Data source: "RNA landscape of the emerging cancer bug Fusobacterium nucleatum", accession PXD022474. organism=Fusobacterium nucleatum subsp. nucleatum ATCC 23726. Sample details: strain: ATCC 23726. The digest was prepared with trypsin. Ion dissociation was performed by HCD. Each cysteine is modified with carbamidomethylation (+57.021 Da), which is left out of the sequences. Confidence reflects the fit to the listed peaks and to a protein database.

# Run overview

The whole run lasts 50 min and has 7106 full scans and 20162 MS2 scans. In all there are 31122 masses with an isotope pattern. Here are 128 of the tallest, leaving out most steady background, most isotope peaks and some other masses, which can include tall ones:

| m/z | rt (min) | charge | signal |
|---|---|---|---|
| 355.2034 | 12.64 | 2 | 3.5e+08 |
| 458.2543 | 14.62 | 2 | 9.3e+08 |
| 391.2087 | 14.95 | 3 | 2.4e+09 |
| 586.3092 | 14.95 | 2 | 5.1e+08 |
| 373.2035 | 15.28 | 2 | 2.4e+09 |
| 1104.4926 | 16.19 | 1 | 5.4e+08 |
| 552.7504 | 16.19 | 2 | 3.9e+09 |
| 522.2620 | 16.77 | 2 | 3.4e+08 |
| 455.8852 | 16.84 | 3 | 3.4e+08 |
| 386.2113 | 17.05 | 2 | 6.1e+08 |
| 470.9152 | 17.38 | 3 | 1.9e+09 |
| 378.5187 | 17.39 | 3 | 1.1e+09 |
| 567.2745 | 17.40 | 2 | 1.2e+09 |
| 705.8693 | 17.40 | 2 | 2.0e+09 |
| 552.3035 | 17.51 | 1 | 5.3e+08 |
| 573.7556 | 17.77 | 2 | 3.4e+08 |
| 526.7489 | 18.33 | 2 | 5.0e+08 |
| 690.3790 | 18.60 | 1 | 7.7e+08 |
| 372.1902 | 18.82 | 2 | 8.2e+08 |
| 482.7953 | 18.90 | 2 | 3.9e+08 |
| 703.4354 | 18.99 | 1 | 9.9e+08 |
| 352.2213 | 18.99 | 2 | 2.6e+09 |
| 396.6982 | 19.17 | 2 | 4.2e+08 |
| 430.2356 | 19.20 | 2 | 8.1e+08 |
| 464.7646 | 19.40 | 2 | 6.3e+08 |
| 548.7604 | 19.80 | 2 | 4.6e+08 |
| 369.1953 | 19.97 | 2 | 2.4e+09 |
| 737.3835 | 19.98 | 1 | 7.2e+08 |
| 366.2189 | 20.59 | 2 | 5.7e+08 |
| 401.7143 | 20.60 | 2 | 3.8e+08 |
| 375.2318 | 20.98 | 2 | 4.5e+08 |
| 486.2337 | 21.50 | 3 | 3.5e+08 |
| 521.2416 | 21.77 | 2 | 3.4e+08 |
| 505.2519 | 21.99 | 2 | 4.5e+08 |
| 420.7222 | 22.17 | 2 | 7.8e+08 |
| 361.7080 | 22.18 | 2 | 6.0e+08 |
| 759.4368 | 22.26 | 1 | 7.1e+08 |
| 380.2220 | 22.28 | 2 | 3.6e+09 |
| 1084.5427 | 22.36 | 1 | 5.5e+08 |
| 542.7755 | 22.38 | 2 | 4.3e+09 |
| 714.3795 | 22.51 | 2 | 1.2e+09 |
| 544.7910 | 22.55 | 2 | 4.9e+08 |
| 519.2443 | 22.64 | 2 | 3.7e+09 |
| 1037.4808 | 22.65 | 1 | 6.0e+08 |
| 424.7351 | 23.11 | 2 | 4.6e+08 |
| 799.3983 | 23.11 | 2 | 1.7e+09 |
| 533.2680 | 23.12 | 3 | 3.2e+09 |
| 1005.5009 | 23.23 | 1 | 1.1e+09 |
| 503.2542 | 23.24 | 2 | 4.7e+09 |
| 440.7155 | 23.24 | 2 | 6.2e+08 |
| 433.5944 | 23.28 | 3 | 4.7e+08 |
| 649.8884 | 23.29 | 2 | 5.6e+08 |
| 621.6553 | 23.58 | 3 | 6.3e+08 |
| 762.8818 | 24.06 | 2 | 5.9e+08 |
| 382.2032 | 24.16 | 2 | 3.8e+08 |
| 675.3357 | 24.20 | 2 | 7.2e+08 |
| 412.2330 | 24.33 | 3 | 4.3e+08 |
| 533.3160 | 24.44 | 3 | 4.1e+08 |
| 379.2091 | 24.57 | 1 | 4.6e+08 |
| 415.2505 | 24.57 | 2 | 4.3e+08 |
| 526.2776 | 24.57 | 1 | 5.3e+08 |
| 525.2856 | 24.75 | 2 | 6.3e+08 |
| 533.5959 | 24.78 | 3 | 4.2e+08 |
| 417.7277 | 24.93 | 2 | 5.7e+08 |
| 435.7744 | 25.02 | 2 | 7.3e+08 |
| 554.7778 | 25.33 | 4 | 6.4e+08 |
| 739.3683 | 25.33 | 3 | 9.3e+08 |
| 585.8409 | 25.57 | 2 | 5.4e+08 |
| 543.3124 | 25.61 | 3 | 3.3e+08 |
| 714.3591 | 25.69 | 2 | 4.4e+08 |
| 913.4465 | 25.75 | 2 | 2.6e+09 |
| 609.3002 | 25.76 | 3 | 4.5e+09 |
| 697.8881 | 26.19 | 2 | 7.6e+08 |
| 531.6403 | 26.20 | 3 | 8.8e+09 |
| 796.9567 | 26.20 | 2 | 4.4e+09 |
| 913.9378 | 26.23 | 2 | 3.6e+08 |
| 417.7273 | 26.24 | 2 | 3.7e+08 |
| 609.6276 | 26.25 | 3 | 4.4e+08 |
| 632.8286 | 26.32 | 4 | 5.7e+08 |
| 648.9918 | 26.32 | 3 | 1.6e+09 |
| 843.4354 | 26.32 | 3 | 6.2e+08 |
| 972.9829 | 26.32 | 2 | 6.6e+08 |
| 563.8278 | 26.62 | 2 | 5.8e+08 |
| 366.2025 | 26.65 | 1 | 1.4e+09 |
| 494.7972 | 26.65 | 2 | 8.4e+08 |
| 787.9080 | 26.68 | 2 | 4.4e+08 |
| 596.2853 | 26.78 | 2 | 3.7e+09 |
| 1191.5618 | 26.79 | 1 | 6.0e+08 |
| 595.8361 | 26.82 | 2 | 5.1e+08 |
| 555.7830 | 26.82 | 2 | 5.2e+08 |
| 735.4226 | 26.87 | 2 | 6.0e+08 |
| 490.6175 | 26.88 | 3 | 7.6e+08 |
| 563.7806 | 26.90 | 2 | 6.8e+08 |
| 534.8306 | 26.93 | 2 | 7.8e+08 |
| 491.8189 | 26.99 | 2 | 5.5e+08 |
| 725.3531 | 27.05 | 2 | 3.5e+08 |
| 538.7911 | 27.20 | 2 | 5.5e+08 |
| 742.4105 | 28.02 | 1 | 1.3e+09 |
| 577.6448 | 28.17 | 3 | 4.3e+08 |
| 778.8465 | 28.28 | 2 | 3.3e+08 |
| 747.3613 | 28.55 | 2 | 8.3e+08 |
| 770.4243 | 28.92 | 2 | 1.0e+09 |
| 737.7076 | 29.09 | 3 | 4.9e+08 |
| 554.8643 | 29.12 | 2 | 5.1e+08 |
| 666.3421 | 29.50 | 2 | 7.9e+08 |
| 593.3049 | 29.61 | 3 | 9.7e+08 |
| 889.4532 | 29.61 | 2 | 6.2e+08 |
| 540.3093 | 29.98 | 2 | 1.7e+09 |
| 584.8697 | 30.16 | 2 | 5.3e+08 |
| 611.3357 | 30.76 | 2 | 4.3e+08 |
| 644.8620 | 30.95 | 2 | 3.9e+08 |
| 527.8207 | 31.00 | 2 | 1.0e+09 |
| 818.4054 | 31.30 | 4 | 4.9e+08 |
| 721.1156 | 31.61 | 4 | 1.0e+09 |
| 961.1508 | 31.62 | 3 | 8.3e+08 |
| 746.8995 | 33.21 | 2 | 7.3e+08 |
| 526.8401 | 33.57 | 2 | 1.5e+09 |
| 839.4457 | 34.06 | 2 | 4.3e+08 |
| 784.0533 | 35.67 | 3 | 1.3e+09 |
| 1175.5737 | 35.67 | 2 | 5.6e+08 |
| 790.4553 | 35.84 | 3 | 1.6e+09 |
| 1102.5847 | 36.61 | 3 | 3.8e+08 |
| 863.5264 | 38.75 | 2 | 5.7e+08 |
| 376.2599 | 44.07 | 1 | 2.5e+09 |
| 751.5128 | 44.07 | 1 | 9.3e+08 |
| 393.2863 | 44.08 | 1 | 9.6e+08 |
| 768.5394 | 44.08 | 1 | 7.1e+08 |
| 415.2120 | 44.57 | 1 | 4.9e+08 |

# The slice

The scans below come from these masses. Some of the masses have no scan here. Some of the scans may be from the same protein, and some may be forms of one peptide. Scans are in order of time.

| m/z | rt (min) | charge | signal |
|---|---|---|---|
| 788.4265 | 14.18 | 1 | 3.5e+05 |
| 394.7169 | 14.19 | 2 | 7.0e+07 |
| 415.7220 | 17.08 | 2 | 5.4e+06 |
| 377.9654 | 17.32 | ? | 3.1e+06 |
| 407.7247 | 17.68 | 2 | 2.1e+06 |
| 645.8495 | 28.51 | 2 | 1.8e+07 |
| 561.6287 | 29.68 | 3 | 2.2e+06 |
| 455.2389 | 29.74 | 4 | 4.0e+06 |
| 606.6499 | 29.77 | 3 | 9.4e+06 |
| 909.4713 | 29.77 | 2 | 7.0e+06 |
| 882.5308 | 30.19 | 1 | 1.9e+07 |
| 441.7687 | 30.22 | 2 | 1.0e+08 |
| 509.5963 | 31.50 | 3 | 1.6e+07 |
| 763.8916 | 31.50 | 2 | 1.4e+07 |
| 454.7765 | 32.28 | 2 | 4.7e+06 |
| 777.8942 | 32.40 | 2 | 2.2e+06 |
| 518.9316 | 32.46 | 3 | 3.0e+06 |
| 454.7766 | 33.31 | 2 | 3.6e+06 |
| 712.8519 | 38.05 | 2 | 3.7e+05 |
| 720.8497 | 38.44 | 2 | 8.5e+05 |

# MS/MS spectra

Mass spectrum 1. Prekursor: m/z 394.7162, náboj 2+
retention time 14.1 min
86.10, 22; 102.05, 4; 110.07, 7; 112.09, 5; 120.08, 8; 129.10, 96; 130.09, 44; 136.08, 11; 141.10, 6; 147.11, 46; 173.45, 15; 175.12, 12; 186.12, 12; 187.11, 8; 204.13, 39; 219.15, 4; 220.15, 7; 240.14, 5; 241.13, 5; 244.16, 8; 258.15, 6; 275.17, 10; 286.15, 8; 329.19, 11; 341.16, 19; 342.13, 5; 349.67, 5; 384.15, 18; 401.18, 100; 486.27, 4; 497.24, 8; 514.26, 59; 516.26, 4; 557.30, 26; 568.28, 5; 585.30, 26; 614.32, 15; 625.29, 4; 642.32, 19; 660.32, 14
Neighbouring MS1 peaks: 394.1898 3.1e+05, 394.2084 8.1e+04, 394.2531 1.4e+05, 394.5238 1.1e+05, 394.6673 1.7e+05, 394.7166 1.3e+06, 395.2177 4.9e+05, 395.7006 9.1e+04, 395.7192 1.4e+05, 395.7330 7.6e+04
Explained peaks: 147.11 (y1 +K); 204.13 (y2 +G); 275.17 (y3 +A); 286.15 (b2 +RE); 401.18 (b3 +D); 514.26 (b4 +L); 585.30 (b5 +A); 642.32 (b6 +G); 129.10 (y1-H2O); 130.09 (y1-NH3); 186.12 (y2-H2O); 187.11 (y2-NH3); 258.15 (y3-NH3); 384.15 (b3-NH3); 497.24 (b4-NH3); 568.28 (b5-NH3); 625.29 (b6-NH3); 557.30 (a5); 614.32 (a6); 86.10 (L/I immonium); 102.05 (E immonium); 112.09 (R-NH3 immonium)
ID: REDLAGK
Probability correct: 99%
Alternatives: n/a
From: ABC transporter, solute-binding protein (HMPREF0397_0121, D5RA86)

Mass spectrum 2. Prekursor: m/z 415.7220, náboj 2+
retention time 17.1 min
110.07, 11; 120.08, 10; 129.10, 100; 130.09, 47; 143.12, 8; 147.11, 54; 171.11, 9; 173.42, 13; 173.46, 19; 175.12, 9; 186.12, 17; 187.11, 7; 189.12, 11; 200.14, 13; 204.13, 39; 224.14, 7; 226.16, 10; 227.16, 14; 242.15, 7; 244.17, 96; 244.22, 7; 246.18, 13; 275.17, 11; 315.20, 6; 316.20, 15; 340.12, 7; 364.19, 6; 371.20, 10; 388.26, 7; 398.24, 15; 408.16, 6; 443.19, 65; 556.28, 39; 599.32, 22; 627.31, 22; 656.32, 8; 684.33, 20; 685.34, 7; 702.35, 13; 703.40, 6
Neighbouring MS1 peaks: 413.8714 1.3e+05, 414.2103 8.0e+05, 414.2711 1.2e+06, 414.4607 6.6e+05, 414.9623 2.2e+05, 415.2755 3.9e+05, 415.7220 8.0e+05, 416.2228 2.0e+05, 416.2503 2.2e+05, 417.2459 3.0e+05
Against scan 1, this peptide measures about 42.01 Da heavier. Shared peaks include that scan's y1, y2 and y3. Moved by the same mass: scan 1's b3 to 443.19, b4 to 556.28, b5 to 627.31, b6 to 684.33.
Explained peaks: 147.11 (y1 +K); 204.13 (y2 +G); 275.17 (y3 +A); 388.26 (y4 +L); 443.19 (b3 +(ac)-RED); 556.28 (b4 +L); 627.31 (b5 +A); 684.33 (b6 +G); 129.10 (y1-H2O); 130.09 (y1-NH3); 186.12 (y2-H2O); 187.11 (y2-NH3); 599.32 (a5); 242.15 (int. LAG)
ID: (ac)-REDLAGK
Probability correct: 80%
Alternatives: n/a
From: ABC transporter, solute-binding protein (HMPREF0397_0121, D5RA86), if the peptide is right

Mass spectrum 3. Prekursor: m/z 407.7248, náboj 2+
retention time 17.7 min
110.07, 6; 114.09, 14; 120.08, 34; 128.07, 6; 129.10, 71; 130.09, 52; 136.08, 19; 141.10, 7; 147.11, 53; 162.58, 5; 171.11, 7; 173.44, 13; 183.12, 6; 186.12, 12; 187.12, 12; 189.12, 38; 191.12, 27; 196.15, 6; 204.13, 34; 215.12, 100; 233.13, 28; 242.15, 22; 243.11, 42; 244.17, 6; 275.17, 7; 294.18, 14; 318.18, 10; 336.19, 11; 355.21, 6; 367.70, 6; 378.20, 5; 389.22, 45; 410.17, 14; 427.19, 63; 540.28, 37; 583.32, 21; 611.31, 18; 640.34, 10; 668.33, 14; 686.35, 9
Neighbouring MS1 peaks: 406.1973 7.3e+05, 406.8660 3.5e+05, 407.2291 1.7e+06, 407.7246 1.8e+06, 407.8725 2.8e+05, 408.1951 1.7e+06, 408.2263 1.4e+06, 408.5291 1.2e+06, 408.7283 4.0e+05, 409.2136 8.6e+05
Relative to scan 1, this peptide measures about 26.02 Da heavier. Recurring here: scan 1's y1, y2 and y3. Moved by the same mass: scan 1's b3 to 427.19, b4 to 540.28, b5 to 611.31, b6 to 668.33.
Explained peaks: 147.11 (y1 +K); 204.13 (y2 +G); 275.17 (y3 +A); 183.12 (b1 +(+26)-R); 427.19 (b3 +ED); 540.28 (b4 +L); 611.31 (b5 +A); 668.33 (b6 +G); 129.10 (y1-H2O); 130.09 (y1-NH3); 186.12 (y2-H2O); 410.17 (b3-NH3); 583.32 (a5); 640.34 (a6); 242.15 (int. LAG)
ID: (+26)-REDLAGK
Probability correct: 80%
Alternatives: n/a
From: ABC transporter, solute-binding protein (HMPREF0397_0121, D5RA86), if the peptide is right

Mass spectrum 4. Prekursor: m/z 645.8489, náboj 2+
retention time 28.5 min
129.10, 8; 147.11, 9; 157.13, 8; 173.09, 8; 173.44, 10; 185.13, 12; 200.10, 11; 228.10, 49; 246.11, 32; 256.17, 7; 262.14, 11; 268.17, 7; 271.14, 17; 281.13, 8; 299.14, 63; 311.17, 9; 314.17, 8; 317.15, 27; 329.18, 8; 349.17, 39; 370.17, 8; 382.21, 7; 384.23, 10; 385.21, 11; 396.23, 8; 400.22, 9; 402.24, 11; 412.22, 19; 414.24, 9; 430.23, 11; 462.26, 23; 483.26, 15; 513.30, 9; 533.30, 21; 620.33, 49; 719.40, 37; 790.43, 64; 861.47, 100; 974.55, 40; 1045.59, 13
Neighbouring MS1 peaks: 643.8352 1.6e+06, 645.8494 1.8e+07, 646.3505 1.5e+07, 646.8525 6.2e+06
Explained peaks: 147.11 (y1 +K); 262.14 (y2 +D); 349.17 (y3 +S); 462.26 (y4 +L); 533.30 (y5 +A); 620.33 (y6 +S); 719.40 (y7 +V); 790.43 (y8 +A); 861.47 (y9 +A); 974.55 (y10 +L); 1045.59 (y11 +A); 246.11 (b3 +SGT); 317.15 (b4 +A); 430.23 (b5 +L); 129.10 (y1-H2O); 228.10 (b3-H2O); 299.14 (b4-H2O); 412.22 (b5-H2O); 483.26 (b6-H2O); 402.24 (a5); 157.13 (int. AL-CO); 173.09 (int. TA); 185.13 (int. AL); 256.17 (int. ALA); 329.18 (int. AAVS)
ID: SGTALAAVSALSDK
Probability correct: 99%
Alternatives: n/a
From: ABC transporter, solute-binding protein (HMPREF0397_0121, D5RA86)

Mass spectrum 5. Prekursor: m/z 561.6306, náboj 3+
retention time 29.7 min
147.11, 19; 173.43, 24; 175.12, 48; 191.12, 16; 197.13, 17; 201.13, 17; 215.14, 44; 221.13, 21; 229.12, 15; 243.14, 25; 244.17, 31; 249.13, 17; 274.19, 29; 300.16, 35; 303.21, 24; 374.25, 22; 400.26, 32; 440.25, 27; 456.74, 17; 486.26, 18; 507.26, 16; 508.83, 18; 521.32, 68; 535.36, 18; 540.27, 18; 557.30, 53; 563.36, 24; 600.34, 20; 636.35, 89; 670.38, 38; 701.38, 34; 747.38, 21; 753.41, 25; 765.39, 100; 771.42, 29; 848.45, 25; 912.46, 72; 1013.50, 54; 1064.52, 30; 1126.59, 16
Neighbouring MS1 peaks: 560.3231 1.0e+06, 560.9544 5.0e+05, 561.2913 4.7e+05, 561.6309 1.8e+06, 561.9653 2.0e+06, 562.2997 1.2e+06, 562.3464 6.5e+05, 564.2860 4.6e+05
Explained peaks: 175.12 (y1 +R); 303.21 (y2 +K); 374.25 (y3 +A); 521.32 (y4 +F); 636.35 (y5 +D); 765.39 (y6 +E); 912.46 (y7 +F); 456.74 (y7 2+); 1013.50 (y8 +T); 507.26 (y8 2+); 1126.59 (y9 +L); 486.26 (b4); 557.30 (b5 +A); 670.38 (b6 +L); 771.42 (b7 +T); 747.38 (y6-H2O); 540.27 (b5-NH3); 753.41 (b7-H2O); 197.13 (int. LT-H2O); 201.13 (int. DL-CO); 215.14 (int. LT); 221.13 (int. TF-CO); 229.12 (int. DL); 249.13 (int. TF); 300.16 (int. DLA)
ID: KEDLALTFEDFAKR
Probability correct: 99%
Alternatives: n/a
From: ABC transporter, solute-binding protein (HMPREF0397_0121, D5RA86)

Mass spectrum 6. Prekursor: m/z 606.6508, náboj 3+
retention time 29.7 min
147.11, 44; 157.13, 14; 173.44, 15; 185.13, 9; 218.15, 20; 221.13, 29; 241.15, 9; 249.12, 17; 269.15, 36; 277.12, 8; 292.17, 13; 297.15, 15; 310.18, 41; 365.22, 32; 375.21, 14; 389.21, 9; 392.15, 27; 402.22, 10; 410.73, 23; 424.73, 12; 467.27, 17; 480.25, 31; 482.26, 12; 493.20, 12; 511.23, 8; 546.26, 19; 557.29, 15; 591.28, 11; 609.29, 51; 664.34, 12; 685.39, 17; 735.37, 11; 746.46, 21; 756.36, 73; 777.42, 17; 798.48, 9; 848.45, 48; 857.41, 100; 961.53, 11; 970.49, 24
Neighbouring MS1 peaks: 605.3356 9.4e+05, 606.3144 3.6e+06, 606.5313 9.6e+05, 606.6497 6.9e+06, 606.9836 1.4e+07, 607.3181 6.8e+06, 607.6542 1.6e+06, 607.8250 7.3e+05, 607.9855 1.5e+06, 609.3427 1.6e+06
Explained peaks: 147.11 (y1 +K); 218.15 (y2 +A); 365.22 (y3 +F); 480.25 (y4 +D); 609.29 (y5 +E); 756.36 (y6 +F); 857.41 (y7 +T); 970.49 (y8 +L); 292.17 (b2 +YK); 664.34 (b5 +KED); 777.42 (b6 +L); 389.21 (b6 2+); 848.45 (b7 +A); 424.73 (b7 2+); 961.53 (b8 +L); 591.28 (y5-H2O); 157.13 (int. LA-CO); 185.13 (int. LA); 221.13 (int. TF-CO); 249.12 (int. TF); 277.12 (int. FE); 392.15 (int. FED); 493.20 (int. TFED)
ID: YKKEDLALTFEDFAK
Probability correct: 99%
Alternatives: n/a
From: ABC transporter, solute-binding protein (HMPREF0397_0121, D5RA86)

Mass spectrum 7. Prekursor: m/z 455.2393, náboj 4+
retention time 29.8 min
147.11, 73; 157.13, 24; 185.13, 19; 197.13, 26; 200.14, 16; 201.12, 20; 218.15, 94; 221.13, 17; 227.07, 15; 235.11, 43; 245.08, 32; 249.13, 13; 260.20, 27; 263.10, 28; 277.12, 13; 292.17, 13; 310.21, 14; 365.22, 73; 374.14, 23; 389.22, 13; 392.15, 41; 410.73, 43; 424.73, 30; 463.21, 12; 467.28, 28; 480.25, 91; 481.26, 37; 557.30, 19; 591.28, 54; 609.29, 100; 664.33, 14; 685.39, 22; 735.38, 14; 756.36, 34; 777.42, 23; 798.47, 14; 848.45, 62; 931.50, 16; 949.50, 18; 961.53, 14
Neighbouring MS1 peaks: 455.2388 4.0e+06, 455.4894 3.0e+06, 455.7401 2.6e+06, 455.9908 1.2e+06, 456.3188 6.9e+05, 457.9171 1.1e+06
The same neutral mass as scan 6, in a different charge state and at about the same time. The peaks in common include scan 6's b7 2+, b8, y1, y2, y3, y4, y5 and y6.
Explained peaks: 147.11 (y1 +K); 218.15 (y2 +A); 365.22 (y3 +F); 480.25 (y4 +D); 609.29 (y5 +E); 756.36 (y6 +F); 292.17 (b2 +YK); 664.33 (b5 +KED); 777.42 (b6 +L); 389.22 (b6 2+); 848.45 (b7 +A); 424.73 (b7 2+); 961.53 (b8 +L); 200.14 (y2-H2O); 201.12 (y2-NH3); 591.28 (y5-H2O); 157.13 (int. LA-CO); 185.13 (int. LA); 221.13 (int. TF-CO); 227.07 (int. ED-H2O); 235.11 (int. DF-CO); 245.08 (int. ED); 249.13 (int. TF); 263.10 (int. DF); 277.12 (int. FE); 374.14 (int. FED-H2O); 392.15 (int. FED)
ID: YKKEDLALTFEDFAK
Probability correct: 99%
Alternatives: n/a
From: ABC transporter, solute-binding protein (HMPREF0397_0121, D5RA86)

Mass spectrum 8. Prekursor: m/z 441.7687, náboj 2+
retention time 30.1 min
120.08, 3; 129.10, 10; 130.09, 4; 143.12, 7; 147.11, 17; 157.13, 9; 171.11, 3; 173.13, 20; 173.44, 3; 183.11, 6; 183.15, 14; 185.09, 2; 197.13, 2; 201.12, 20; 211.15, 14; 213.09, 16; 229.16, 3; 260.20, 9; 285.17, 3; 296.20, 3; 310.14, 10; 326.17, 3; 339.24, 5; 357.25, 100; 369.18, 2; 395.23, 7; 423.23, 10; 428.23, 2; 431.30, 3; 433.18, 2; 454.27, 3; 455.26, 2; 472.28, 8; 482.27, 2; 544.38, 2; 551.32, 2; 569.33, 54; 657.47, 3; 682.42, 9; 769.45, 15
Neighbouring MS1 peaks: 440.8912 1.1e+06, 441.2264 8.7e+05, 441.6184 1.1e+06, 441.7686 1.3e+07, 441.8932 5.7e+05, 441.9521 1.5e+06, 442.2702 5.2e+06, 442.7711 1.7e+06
Explained peaks: 147.11 (y1 +K); 260.20 (y2 +L); 357.25 (y3 +P); 472.28 (y4 +D); 569.33 (y5 +P); 285.17 (y5 2+); 682.42 (y6 +I); 769.45 (y7 +S); 201.12 (b2 +IS); 129.10 (y1-H2O); 130.09 (y1-NH3); 339.24 (y3-H2O); 454.27 (y4-H2O); 551.32 (y5-H2O); 183.11 (b2-H2O); 296.20 (b3-H2O); 173.13 (a2); 183.15 (int. IP-CO); 185.09 (int. PD-CO); 211.15 (int. IP); 213.09 (int. PD); 310.14 (int. PDP); 326.17 (int. IPD); 423.23 (int. IPDP)
ID: ISIPDPLK
Probability correct: 99%
Alternatives: n/a
From: ABC transporter, solute-binding protein (HMPREF0397_0121, D5RA86)

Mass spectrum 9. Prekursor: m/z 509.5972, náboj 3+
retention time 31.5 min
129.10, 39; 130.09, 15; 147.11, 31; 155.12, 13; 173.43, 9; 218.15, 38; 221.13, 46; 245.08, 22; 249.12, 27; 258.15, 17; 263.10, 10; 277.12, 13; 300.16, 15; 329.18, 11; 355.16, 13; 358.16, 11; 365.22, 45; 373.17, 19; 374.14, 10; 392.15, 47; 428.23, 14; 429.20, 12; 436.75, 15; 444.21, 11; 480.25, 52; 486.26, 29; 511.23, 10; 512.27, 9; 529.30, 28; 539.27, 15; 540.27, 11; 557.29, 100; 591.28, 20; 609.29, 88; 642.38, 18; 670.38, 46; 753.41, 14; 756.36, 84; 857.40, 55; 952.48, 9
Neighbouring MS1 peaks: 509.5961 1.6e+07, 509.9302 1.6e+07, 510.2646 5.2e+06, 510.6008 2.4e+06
Compared with scan 5, the neutral mass is about 156.10 Da lighter. Recurring here: that scan's b4, b5 and b6. Shifted by that mass: that scan's y2 to 147.11 (y1 here), y3 to 218.15 (y2 here), y4 to 365.22 (y3 here), y5 to 480.25 (y4 here), y6 to 609.29 (y5 here).
Explained peaks: 147.11 (y1 +K); 218.15 (y2 +A); 365.22 (y3 +F); 480.25 (y4 +D); 609.29 (y5 +E); 756.36 (y6 +F); 857.40 (y7 +T); 429.20 (y7 2+); 258.15 (b2 +KE); 373.17 (b3 +D); 486.26 (b4 +L); 557.29 (b5 +A); 670.38 (b6 +L); 129.10 (y1-H2O); 130.09 (y1-NH3); 591.28 (y5-H2O); 952.48 (y8-H2O); 512.27 (y9-H2O 2+); 355.16 (b3-H2O); 540.27 (b5-NH3); 753.41 (b7-H2O); 529.30 (a5); 642.38 (a6); 221.13 (int. TF-CO); 245.08 (int. ED); 249.12 (int. TF); 263.10 (int. DF); 277.12 (int. FE); 300.16 (int. DLA); 358.16 (int. EDL); 392.15 (int. FED)
ID: KEDLALTFEDFAK
Probability correct: 99%
Alternatives: n/a
From: ABC transporter, solute-binding protein (HMPREF0397_0121, D5RA86)

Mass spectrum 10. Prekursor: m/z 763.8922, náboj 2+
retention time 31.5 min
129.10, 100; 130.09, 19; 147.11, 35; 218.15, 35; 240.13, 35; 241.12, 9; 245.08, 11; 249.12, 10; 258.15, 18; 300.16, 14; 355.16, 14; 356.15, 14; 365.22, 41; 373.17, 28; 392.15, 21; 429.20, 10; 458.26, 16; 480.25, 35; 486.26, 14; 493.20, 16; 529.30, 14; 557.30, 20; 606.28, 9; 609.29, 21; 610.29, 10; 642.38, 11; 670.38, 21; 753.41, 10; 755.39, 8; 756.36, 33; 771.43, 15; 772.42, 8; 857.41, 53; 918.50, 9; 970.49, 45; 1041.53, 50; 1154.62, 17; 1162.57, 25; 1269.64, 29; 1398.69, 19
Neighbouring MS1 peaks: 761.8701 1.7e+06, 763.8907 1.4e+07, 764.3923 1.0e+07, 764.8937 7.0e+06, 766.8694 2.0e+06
The same neutral mass as scan 9, at another charge and at about the same time. Shared peaks include that scan's b6, y1, y2, y3, y4, y5, y6 and y7.
Explained peaks: 147.11 (y1 +K); 218.15 (y2 +A); 365.22 (y3 +F); 480.25 (y4 +D); 609.29 (y5 +E); 756.36 (y6 +F); 857.41 (y7 +T); 970.49 (y8 +L); 1041.53 (y9 +A); 1154.62 (y10 +L); 1269.64 (y11 +D); 1398.69 (y12 +E); 258.15 (b2 +KE); 373.17 (b3 +D); 486.26 (b4 +L); 557.30 (b5 +A); 670.38 (b6 +L); 771.43 (b7 +T); 918.50 (b8 +F); 1162.57 (b10 +ED); 129.10 (y1-H2O); 130.09 (y1-NH3); 240.13 (b2-H2O); 241.12 (b2-NH3); 355.16 (b3-H2O); 356.15 (b3-NH3); 458.26 (a4); 529.30 (a5); 642.38 (a6); 755.39 (precursor-NH3 2+); 245.08 (int. ED); 249.12 (int. TF); 300.16 (int. DLA); 392.15 (int. FED); 429.20 (int. EDLA); 493.20 (int. TFED)
ID: KEDLALTFEDFAK
Probability correct: 99%
Alternatives: n/a
From: ABC transporter, solute-binding protein (HMPREF0397_0121, D5RA86)

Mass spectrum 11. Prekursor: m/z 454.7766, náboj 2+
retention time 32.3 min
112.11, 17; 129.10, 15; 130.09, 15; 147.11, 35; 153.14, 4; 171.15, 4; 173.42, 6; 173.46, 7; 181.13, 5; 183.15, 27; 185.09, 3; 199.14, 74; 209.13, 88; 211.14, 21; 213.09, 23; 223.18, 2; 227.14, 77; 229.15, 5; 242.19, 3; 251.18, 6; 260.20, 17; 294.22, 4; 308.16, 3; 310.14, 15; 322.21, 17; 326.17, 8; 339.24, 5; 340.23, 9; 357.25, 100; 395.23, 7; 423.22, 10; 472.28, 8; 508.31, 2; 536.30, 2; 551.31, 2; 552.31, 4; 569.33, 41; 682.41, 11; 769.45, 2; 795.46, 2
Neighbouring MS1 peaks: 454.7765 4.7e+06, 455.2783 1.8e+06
Compared with scan 8, the neutral mass is about 26.02 Da heavier. The peaks in common include that scan's y1, y2, y3, y4, y5, y6 and y7. Shifted by that mass: that scan's b2 to 227.14.
Explained peaks: 147.11 (y1 +K); 260.20 (y2 +L); 357.25 (y3 +P); 472.28 (y4 +D); 569.33 (y5 +P); 682.41 (y6 +I); 769.45 (y7 +S); 227.14 (b2 +(+26)-IS); 340.23 (b3 +I); 552.31 (b5 +PD); 129.10 (y1-H2O); 130.09 (y1-NH3); 242.19 (y2-H2O); 339.24 (y3-H2O); 551.31 (y5-H2O); 209.13 (b2-H2O); 322.21 (b3-H2O); 112.11 (a1); 199.14 (a2); 183.15 (int. IP-CO); 185.09 (int. PD-CO); 211.14 (int. IP); 213.09 (int. PD); 310.14 (int. PDP); 326.17 (int. IPD); 423.22 (int. IPDP)
ID: (+26)-ISIPDPLK
Probability correct: 90%
Alternatives: n/a
From: ABC transporter, solute-binding protein (HMPREF0397_0121, D5RA86)

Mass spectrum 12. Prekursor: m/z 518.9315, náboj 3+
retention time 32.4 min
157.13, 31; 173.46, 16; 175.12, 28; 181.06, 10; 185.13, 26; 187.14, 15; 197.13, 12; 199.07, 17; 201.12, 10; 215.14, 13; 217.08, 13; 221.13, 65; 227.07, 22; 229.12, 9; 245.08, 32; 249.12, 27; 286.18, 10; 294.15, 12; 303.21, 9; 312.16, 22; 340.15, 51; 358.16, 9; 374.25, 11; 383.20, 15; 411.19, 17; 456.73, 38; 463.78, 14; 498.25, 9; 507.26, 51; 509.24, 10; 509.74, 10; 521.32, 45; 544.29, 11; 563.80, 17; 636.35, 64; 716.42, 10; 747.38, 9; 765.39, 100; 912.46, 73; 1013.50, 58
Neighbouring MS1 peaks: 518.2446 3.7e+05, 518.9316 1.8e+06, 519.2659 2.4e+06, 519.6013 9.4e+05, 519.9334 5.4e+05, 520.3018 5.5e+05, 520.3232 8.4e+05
Compared with scan 5, the neutral mass is about 128.10 Da lighter. Shared peaks include that scan's y3, y4, y5, y6, y7, y7 2+, y8 and y8 2+. Shifted by that mass: scan 5's b4 to 358.16 (b3 here).
Explained peaks: 175.12 (y1 +R); 303.21 (y2 +K); 374.25 (y3 +A); 521.32 (y4 +F); 636.35 (y5 +D); 765.39 (y6 +E); 383.20 (y6 2+); 912.46 (y7 +F); 456.73 (y7 2+); 1013.50 (y8 +T); 507.26 (y8 2+); 563.80 (y9 2+ +L); 245.08 (b2 +ED); 358.16 (b3 +L); 747.38 (y6-H2O); 498.25 (y8-H2O 2+); 227.07 (b2-H2O); 340.15 (b3-H2O); 411.19 (b4-H2O); 217.08 (a2); 157.13 (int. LA-CO); 185.13 (int. LA); 187.14 (int. LT-CO); 197.13 (int. LT-H2O); 201.12 (int. DL-CO); 215.14 (int. LT); 221.13 (int. TF-CO); 229.12 (int. DL); 249.12 (int. TF)
ID: EDLALTFEDFAKR
Probability correct: 99%
Alternatives: n/a
From: ABC transporter, solute-binding protein (HMPREF0397_0121, D5RA86)

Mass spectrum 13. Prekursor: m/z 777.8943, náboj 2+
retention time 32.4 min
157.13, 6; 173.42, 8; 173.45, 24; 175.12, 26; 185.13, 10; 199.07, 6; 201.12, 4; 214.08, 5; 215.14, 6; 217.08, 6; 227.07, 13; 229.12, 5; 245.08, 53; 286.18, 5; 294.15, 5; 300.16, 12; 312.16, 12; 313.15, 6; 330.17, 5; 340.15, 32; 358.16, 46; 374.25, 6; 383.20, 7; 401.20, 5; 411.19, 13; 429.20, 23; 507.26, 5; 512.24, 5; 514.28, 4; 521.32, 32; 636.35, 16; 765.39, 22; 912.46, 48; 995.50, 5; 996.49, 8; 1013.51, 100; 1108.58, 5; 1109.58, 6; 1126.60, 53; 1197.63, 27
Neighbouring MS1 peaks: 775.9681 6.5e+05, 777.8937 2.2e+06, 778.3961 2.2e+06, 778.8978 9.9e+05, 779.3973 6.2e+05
Same neutral mass as scan 12, in a different charge state and at about the same time. The peaks in common include that scan's y3, y4, y5, y6, y6 2+, y7, y8 and y8 2+.
Explained peaks: 175.12 (y1 +R); 374.25 (y3 +AK); 521.32 (y4 +F); 636.35 (y5 +D); 765.39 (y6 +E); 383.20 (y6 2+); 912.46 (y7 +F); 1013.51 (y8 +T); 507.26 (y8 2+); 1126.60 (y9 +L); 1197.63 (y10 +A); 245.08 (b2 +ED); 358.16 (b3 +L); 429.20 (b4 +A); 995.50 (y8-H2O); 996.49 (y8-NH3); 1108.58 (y9-H2O); 227.07 (b2-H2O); 340.15 (b3-H2O); 411.19 (b4-H2O); 217.08 (a2); 330.17 (a3); 401.20 (a4); 157.13 (int. LA-CO); 185.13 (int. LA); 201.12 (int. DL-CO); 215.14 (int. LT); 229.12 (int. DL); 300.16 (int. DLA); 1109.58 (y9-H2O isotope)
ID: EDLALTFEDFAKR
Probability correct: 99%
Alternatives: n/a
From: ABC transporter, solute-binding protein (HMPREF0397_0121, D5RA86)

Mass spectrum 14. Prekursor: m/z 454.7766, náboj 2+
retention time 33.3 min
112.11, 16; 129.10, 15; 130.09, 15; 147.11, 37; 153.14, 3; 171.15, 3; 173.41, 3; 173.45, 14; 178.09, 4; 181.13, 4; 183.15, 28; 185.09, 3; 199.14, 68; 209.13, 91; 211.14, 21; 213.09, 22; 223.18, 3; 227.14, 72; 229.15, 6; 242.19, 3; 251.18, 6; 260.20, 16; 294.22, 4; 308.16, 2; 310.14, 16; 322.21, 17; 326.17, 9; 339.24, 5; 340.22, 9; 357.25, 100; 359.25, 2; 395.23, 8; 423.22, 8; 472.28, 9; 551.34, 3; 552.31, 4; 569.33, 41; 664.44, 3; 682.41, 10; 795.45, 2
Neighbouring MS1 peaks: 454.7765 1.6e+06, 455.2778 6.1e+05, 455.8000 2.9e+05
The same precursor as scan 11. Recurring here: that scan's b3, b5, y1, y2, y3, y4, y5 and y6.
Explained peaks: 147.11 (y1 +K); 260.20 (y2 +L); 357.25 (y3 +P); 472.28 (y4 +D); 569.33 (y5 +P); 682.41 (y6 +I); 227.14 (b2 +(+26)-IS); 340.22 (b3 +I); 552.31 (b5 +PD); 129.10 (y1-H2O); 130.09 (y1-NH3); 242.19 (y2-H2O); 339.24 (y3-H2O); 209.13 (b2-H2O); 322.21 (b3-H2O); 112.11 (a1); 199.14 (a2); 183.15 (int. IP-CO); 185.09 (int. PD-CO); 211.14 (int. IP); 213.09 (int. PD); 310.14 (int. PDP); 326.17 (int. IPD); 423.22 (int. IPDP)
ID: (+26)-ISIPDPLK
Probability correct: 85%
Alternatives: n/a
From: ABC transporter, solute-binding protein (HMPREF0397_0121, D5RA86)

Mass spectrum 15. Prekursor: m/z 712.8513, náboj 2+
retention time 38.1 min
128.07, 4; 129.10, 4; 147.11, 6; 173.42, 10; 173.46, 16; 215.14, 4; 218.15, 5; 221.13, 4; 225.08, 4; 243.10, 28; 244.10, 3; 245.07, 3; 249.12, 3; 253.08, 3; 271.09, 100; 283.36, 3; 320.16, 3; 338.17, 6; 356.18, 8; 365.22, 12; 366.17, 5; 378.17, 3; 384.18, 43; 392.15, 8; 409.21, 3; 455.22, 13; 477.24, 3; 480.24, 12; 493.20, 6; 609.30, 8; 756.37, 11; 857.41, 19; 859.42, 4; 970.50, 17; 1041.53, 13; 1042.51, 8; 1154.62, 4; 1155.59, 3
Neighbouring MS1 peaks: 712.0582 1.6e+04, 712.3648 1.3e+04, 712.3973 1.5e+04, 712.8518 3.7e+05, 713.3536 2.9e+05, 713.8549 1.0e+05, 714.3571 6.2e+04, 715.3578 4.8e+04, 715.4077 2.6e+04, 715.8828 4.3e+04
Compared with scan 9, the neutral mass is about 102.08 Da lighter. Shared peaks include that scan's y1, y2, y3, y4, y5, y6 and y7. Moved by the same mass: that scan's b3 to 271.09 (b2 here), b4 to 384.18 (b3 here), b5 to 455.22 (b4 here).
Explained peaks: 147.11 (y1 +K); 218.15 (y2 +A); 365.22 (y3 +F); 480.24 (y4 +D); 609.30 (y5 +E); 756.37 (y6 +F); 857.41 (y7 +T); 970.50 (y8 +L); 1041.53 (y9 +A); 1154.62 (y10 +L); 271.09 (b2 +(+26)-ED); 384.18 (b3 +L); 455.22 (b4 +A); 129.10 (y1-H2O); 477.24 (y8-NH3 2+); 366.17 (b3-H2O); 128.07 (a1); 243.10 (a2); 356.18 (a3); 215.14 (int. LT); 378.17 (int. TFE); 392.15 (int. FED)
ID: (+26)-EDLALTFEDFAK
Probability correct: 90%
Alternatives: n/a
From: ABC transporter, solute-binding protein (HMPREF0397_0121, D5RA86)

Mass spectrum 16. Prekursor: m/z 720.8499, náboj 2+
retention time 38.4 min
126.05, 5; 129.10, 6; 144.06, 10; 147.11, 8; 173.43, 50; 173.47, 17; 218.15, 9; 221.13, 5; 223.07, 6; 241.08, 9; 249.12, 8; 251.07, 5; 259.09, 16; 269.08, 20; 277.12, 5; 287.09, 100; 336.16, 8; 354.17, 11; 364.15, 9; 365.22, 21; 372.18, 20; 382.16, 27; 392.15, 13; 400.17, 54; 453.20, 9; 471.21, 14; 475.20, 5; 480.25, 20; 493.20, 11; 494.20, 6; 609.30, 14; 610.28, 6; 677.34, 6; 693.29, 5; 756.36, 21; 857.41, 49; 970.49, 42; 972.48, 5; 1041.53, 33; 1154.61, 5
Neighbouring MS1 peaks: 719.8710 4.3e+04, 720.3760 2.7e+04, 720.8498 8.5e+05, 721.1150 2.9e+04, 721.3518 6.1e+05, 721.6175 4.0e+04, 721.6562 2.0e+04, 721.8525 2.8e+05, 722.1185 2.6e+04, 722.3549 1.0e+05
Against scan 15, this peptide measures about 16.00 Da heavier. Shared peaks include that scan's y3, y4, y5, y6, y7, y8, y9 and y10. Shifted by that mass: that scan's b2 to 287.09, b3 to 400.17, b4 to 471.21.
Explained peaks: 147.11 (y1 +K); 218.15 (y2 +A); 365.22 (y3 +F); 480.25 (y4 +D); 609.30 (y5 +E); 756.36 (y6 +F); 857.41 (y7 +T); 970.49 (y8 +L); 1041.53 (y9 +A); 1154.61 (y10 +L); 287.09 (b2 +(ac)-ED); 400.17 (b3 +L); 471.21 (b4 +A); 129.10 (y1-H2O); 269.08 (b2-H2O); 382.16 (b3-H2O); 453.20 (b4-H2O); 144.06 (a1); 259.09 (a2); 372.18 (a3); 221.13 (int. TF-CO); 249.12 (int. TF); 392.15 (int. FED); 493.20 (int. TFED)
ID: (ac)-EDLALTFEDFAK
Probability correct: 75%
Alternatives: n/a
From: ABC transporter, solute-binding protein (HMPREF0397_0121, D5RA86), if the peptide is right

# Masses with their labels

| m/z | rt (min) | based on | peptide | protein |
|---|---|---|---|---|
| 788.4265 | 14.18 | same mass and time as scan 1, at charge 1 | REDLAGK | ABC transporter, solute-binding protein (D5RA86) |
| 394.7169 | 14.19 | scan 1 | REDLAGK | ABC transporter, solute-binding protein (D5RA86) |
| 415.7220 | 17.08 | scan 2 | (ac)-REDLAGK (uncertain) | ABC transporter, solute-binding protein (D5RA86), if the peptide is right |
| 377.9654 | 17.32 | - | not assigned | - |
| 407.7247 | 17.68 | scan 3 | (+26)-REDLAGK (uncertain) | ABC transporter, solute-binding protein (D5RA86), if the peptide is right |
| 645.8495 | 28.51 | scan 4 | SGTALAAVSALSDK | ABC transporter, solute-binding protein (D5RA86) |
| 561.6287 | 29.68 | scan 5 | KEDLALTFEDFAKR | ABC transporter, solute-binding protein (D5RA86) |
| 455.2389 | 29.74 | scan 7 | YKKEDLALTFEDFAK | ABC transporter, solute-binding protein (D5RA86) |
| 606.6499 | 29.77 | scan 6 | YKKEDLALTFEDFAK | ABC transporter, solute-binding protein (D5RA86) |
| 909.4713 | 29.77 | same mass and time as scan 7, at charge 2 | YKKEDLALTFEDFAK | ABC transporter, solute-binding protein (D5RA86) |
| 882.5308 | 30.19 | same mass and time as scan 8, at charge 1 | ISIPDPLK | ABC transporter, solute-binding protein (D5RA86) |
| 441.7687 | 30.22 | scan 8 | ISIPDPLK | ABC transporter, solute-binding protein (D5RA86) |
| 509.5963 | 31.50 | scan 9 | KEDLALTFEDFAK | ABC transporter, solute-binding protein (D5RA86) |
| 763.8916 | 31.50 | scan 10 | KEDLALTFEDFAK | ABC transporter, solute-binding protein (D5RA86) |
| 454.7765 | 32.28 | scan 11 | (+26)-ISIPDPLK | ABC transporter, solute-binding protein (D5RA86) |
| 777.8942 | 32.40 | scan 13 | EDLALTFEDFAKR | ABC transporter, solute-binding protein (D5RA86) |
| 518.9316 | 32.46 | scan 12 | EDLALTFEDFAKR | ABC transporter, solute-binding protein (D5RA86) |
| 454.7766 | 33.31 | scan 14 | (+26)-ISIPDPLK | ABC transporter, solute-binding protein (D5RA86) |
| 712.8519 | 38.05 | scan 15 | (+26)-EDLALTFEDFAK | ABC transporter, solute-binding protein (D5RA86) |
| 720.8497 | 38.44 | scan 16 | (ac)-EDLALTFEDFAK (uncertain) | ABC transporter, solute-binding protein (D5RA86), if the peptide is right |

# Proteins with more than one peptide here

- Scans 1, 4, 5, 6, 7, 8, 9, 10, 11, 12, 13, 14 and 15: 8 peptides of ABC transporter, solute-binding protein (HMPREF0397_0121, D5RA86). These scans cover residues 153-196 of its 352 residues. Scans 2, 3 and 16 may belong here too.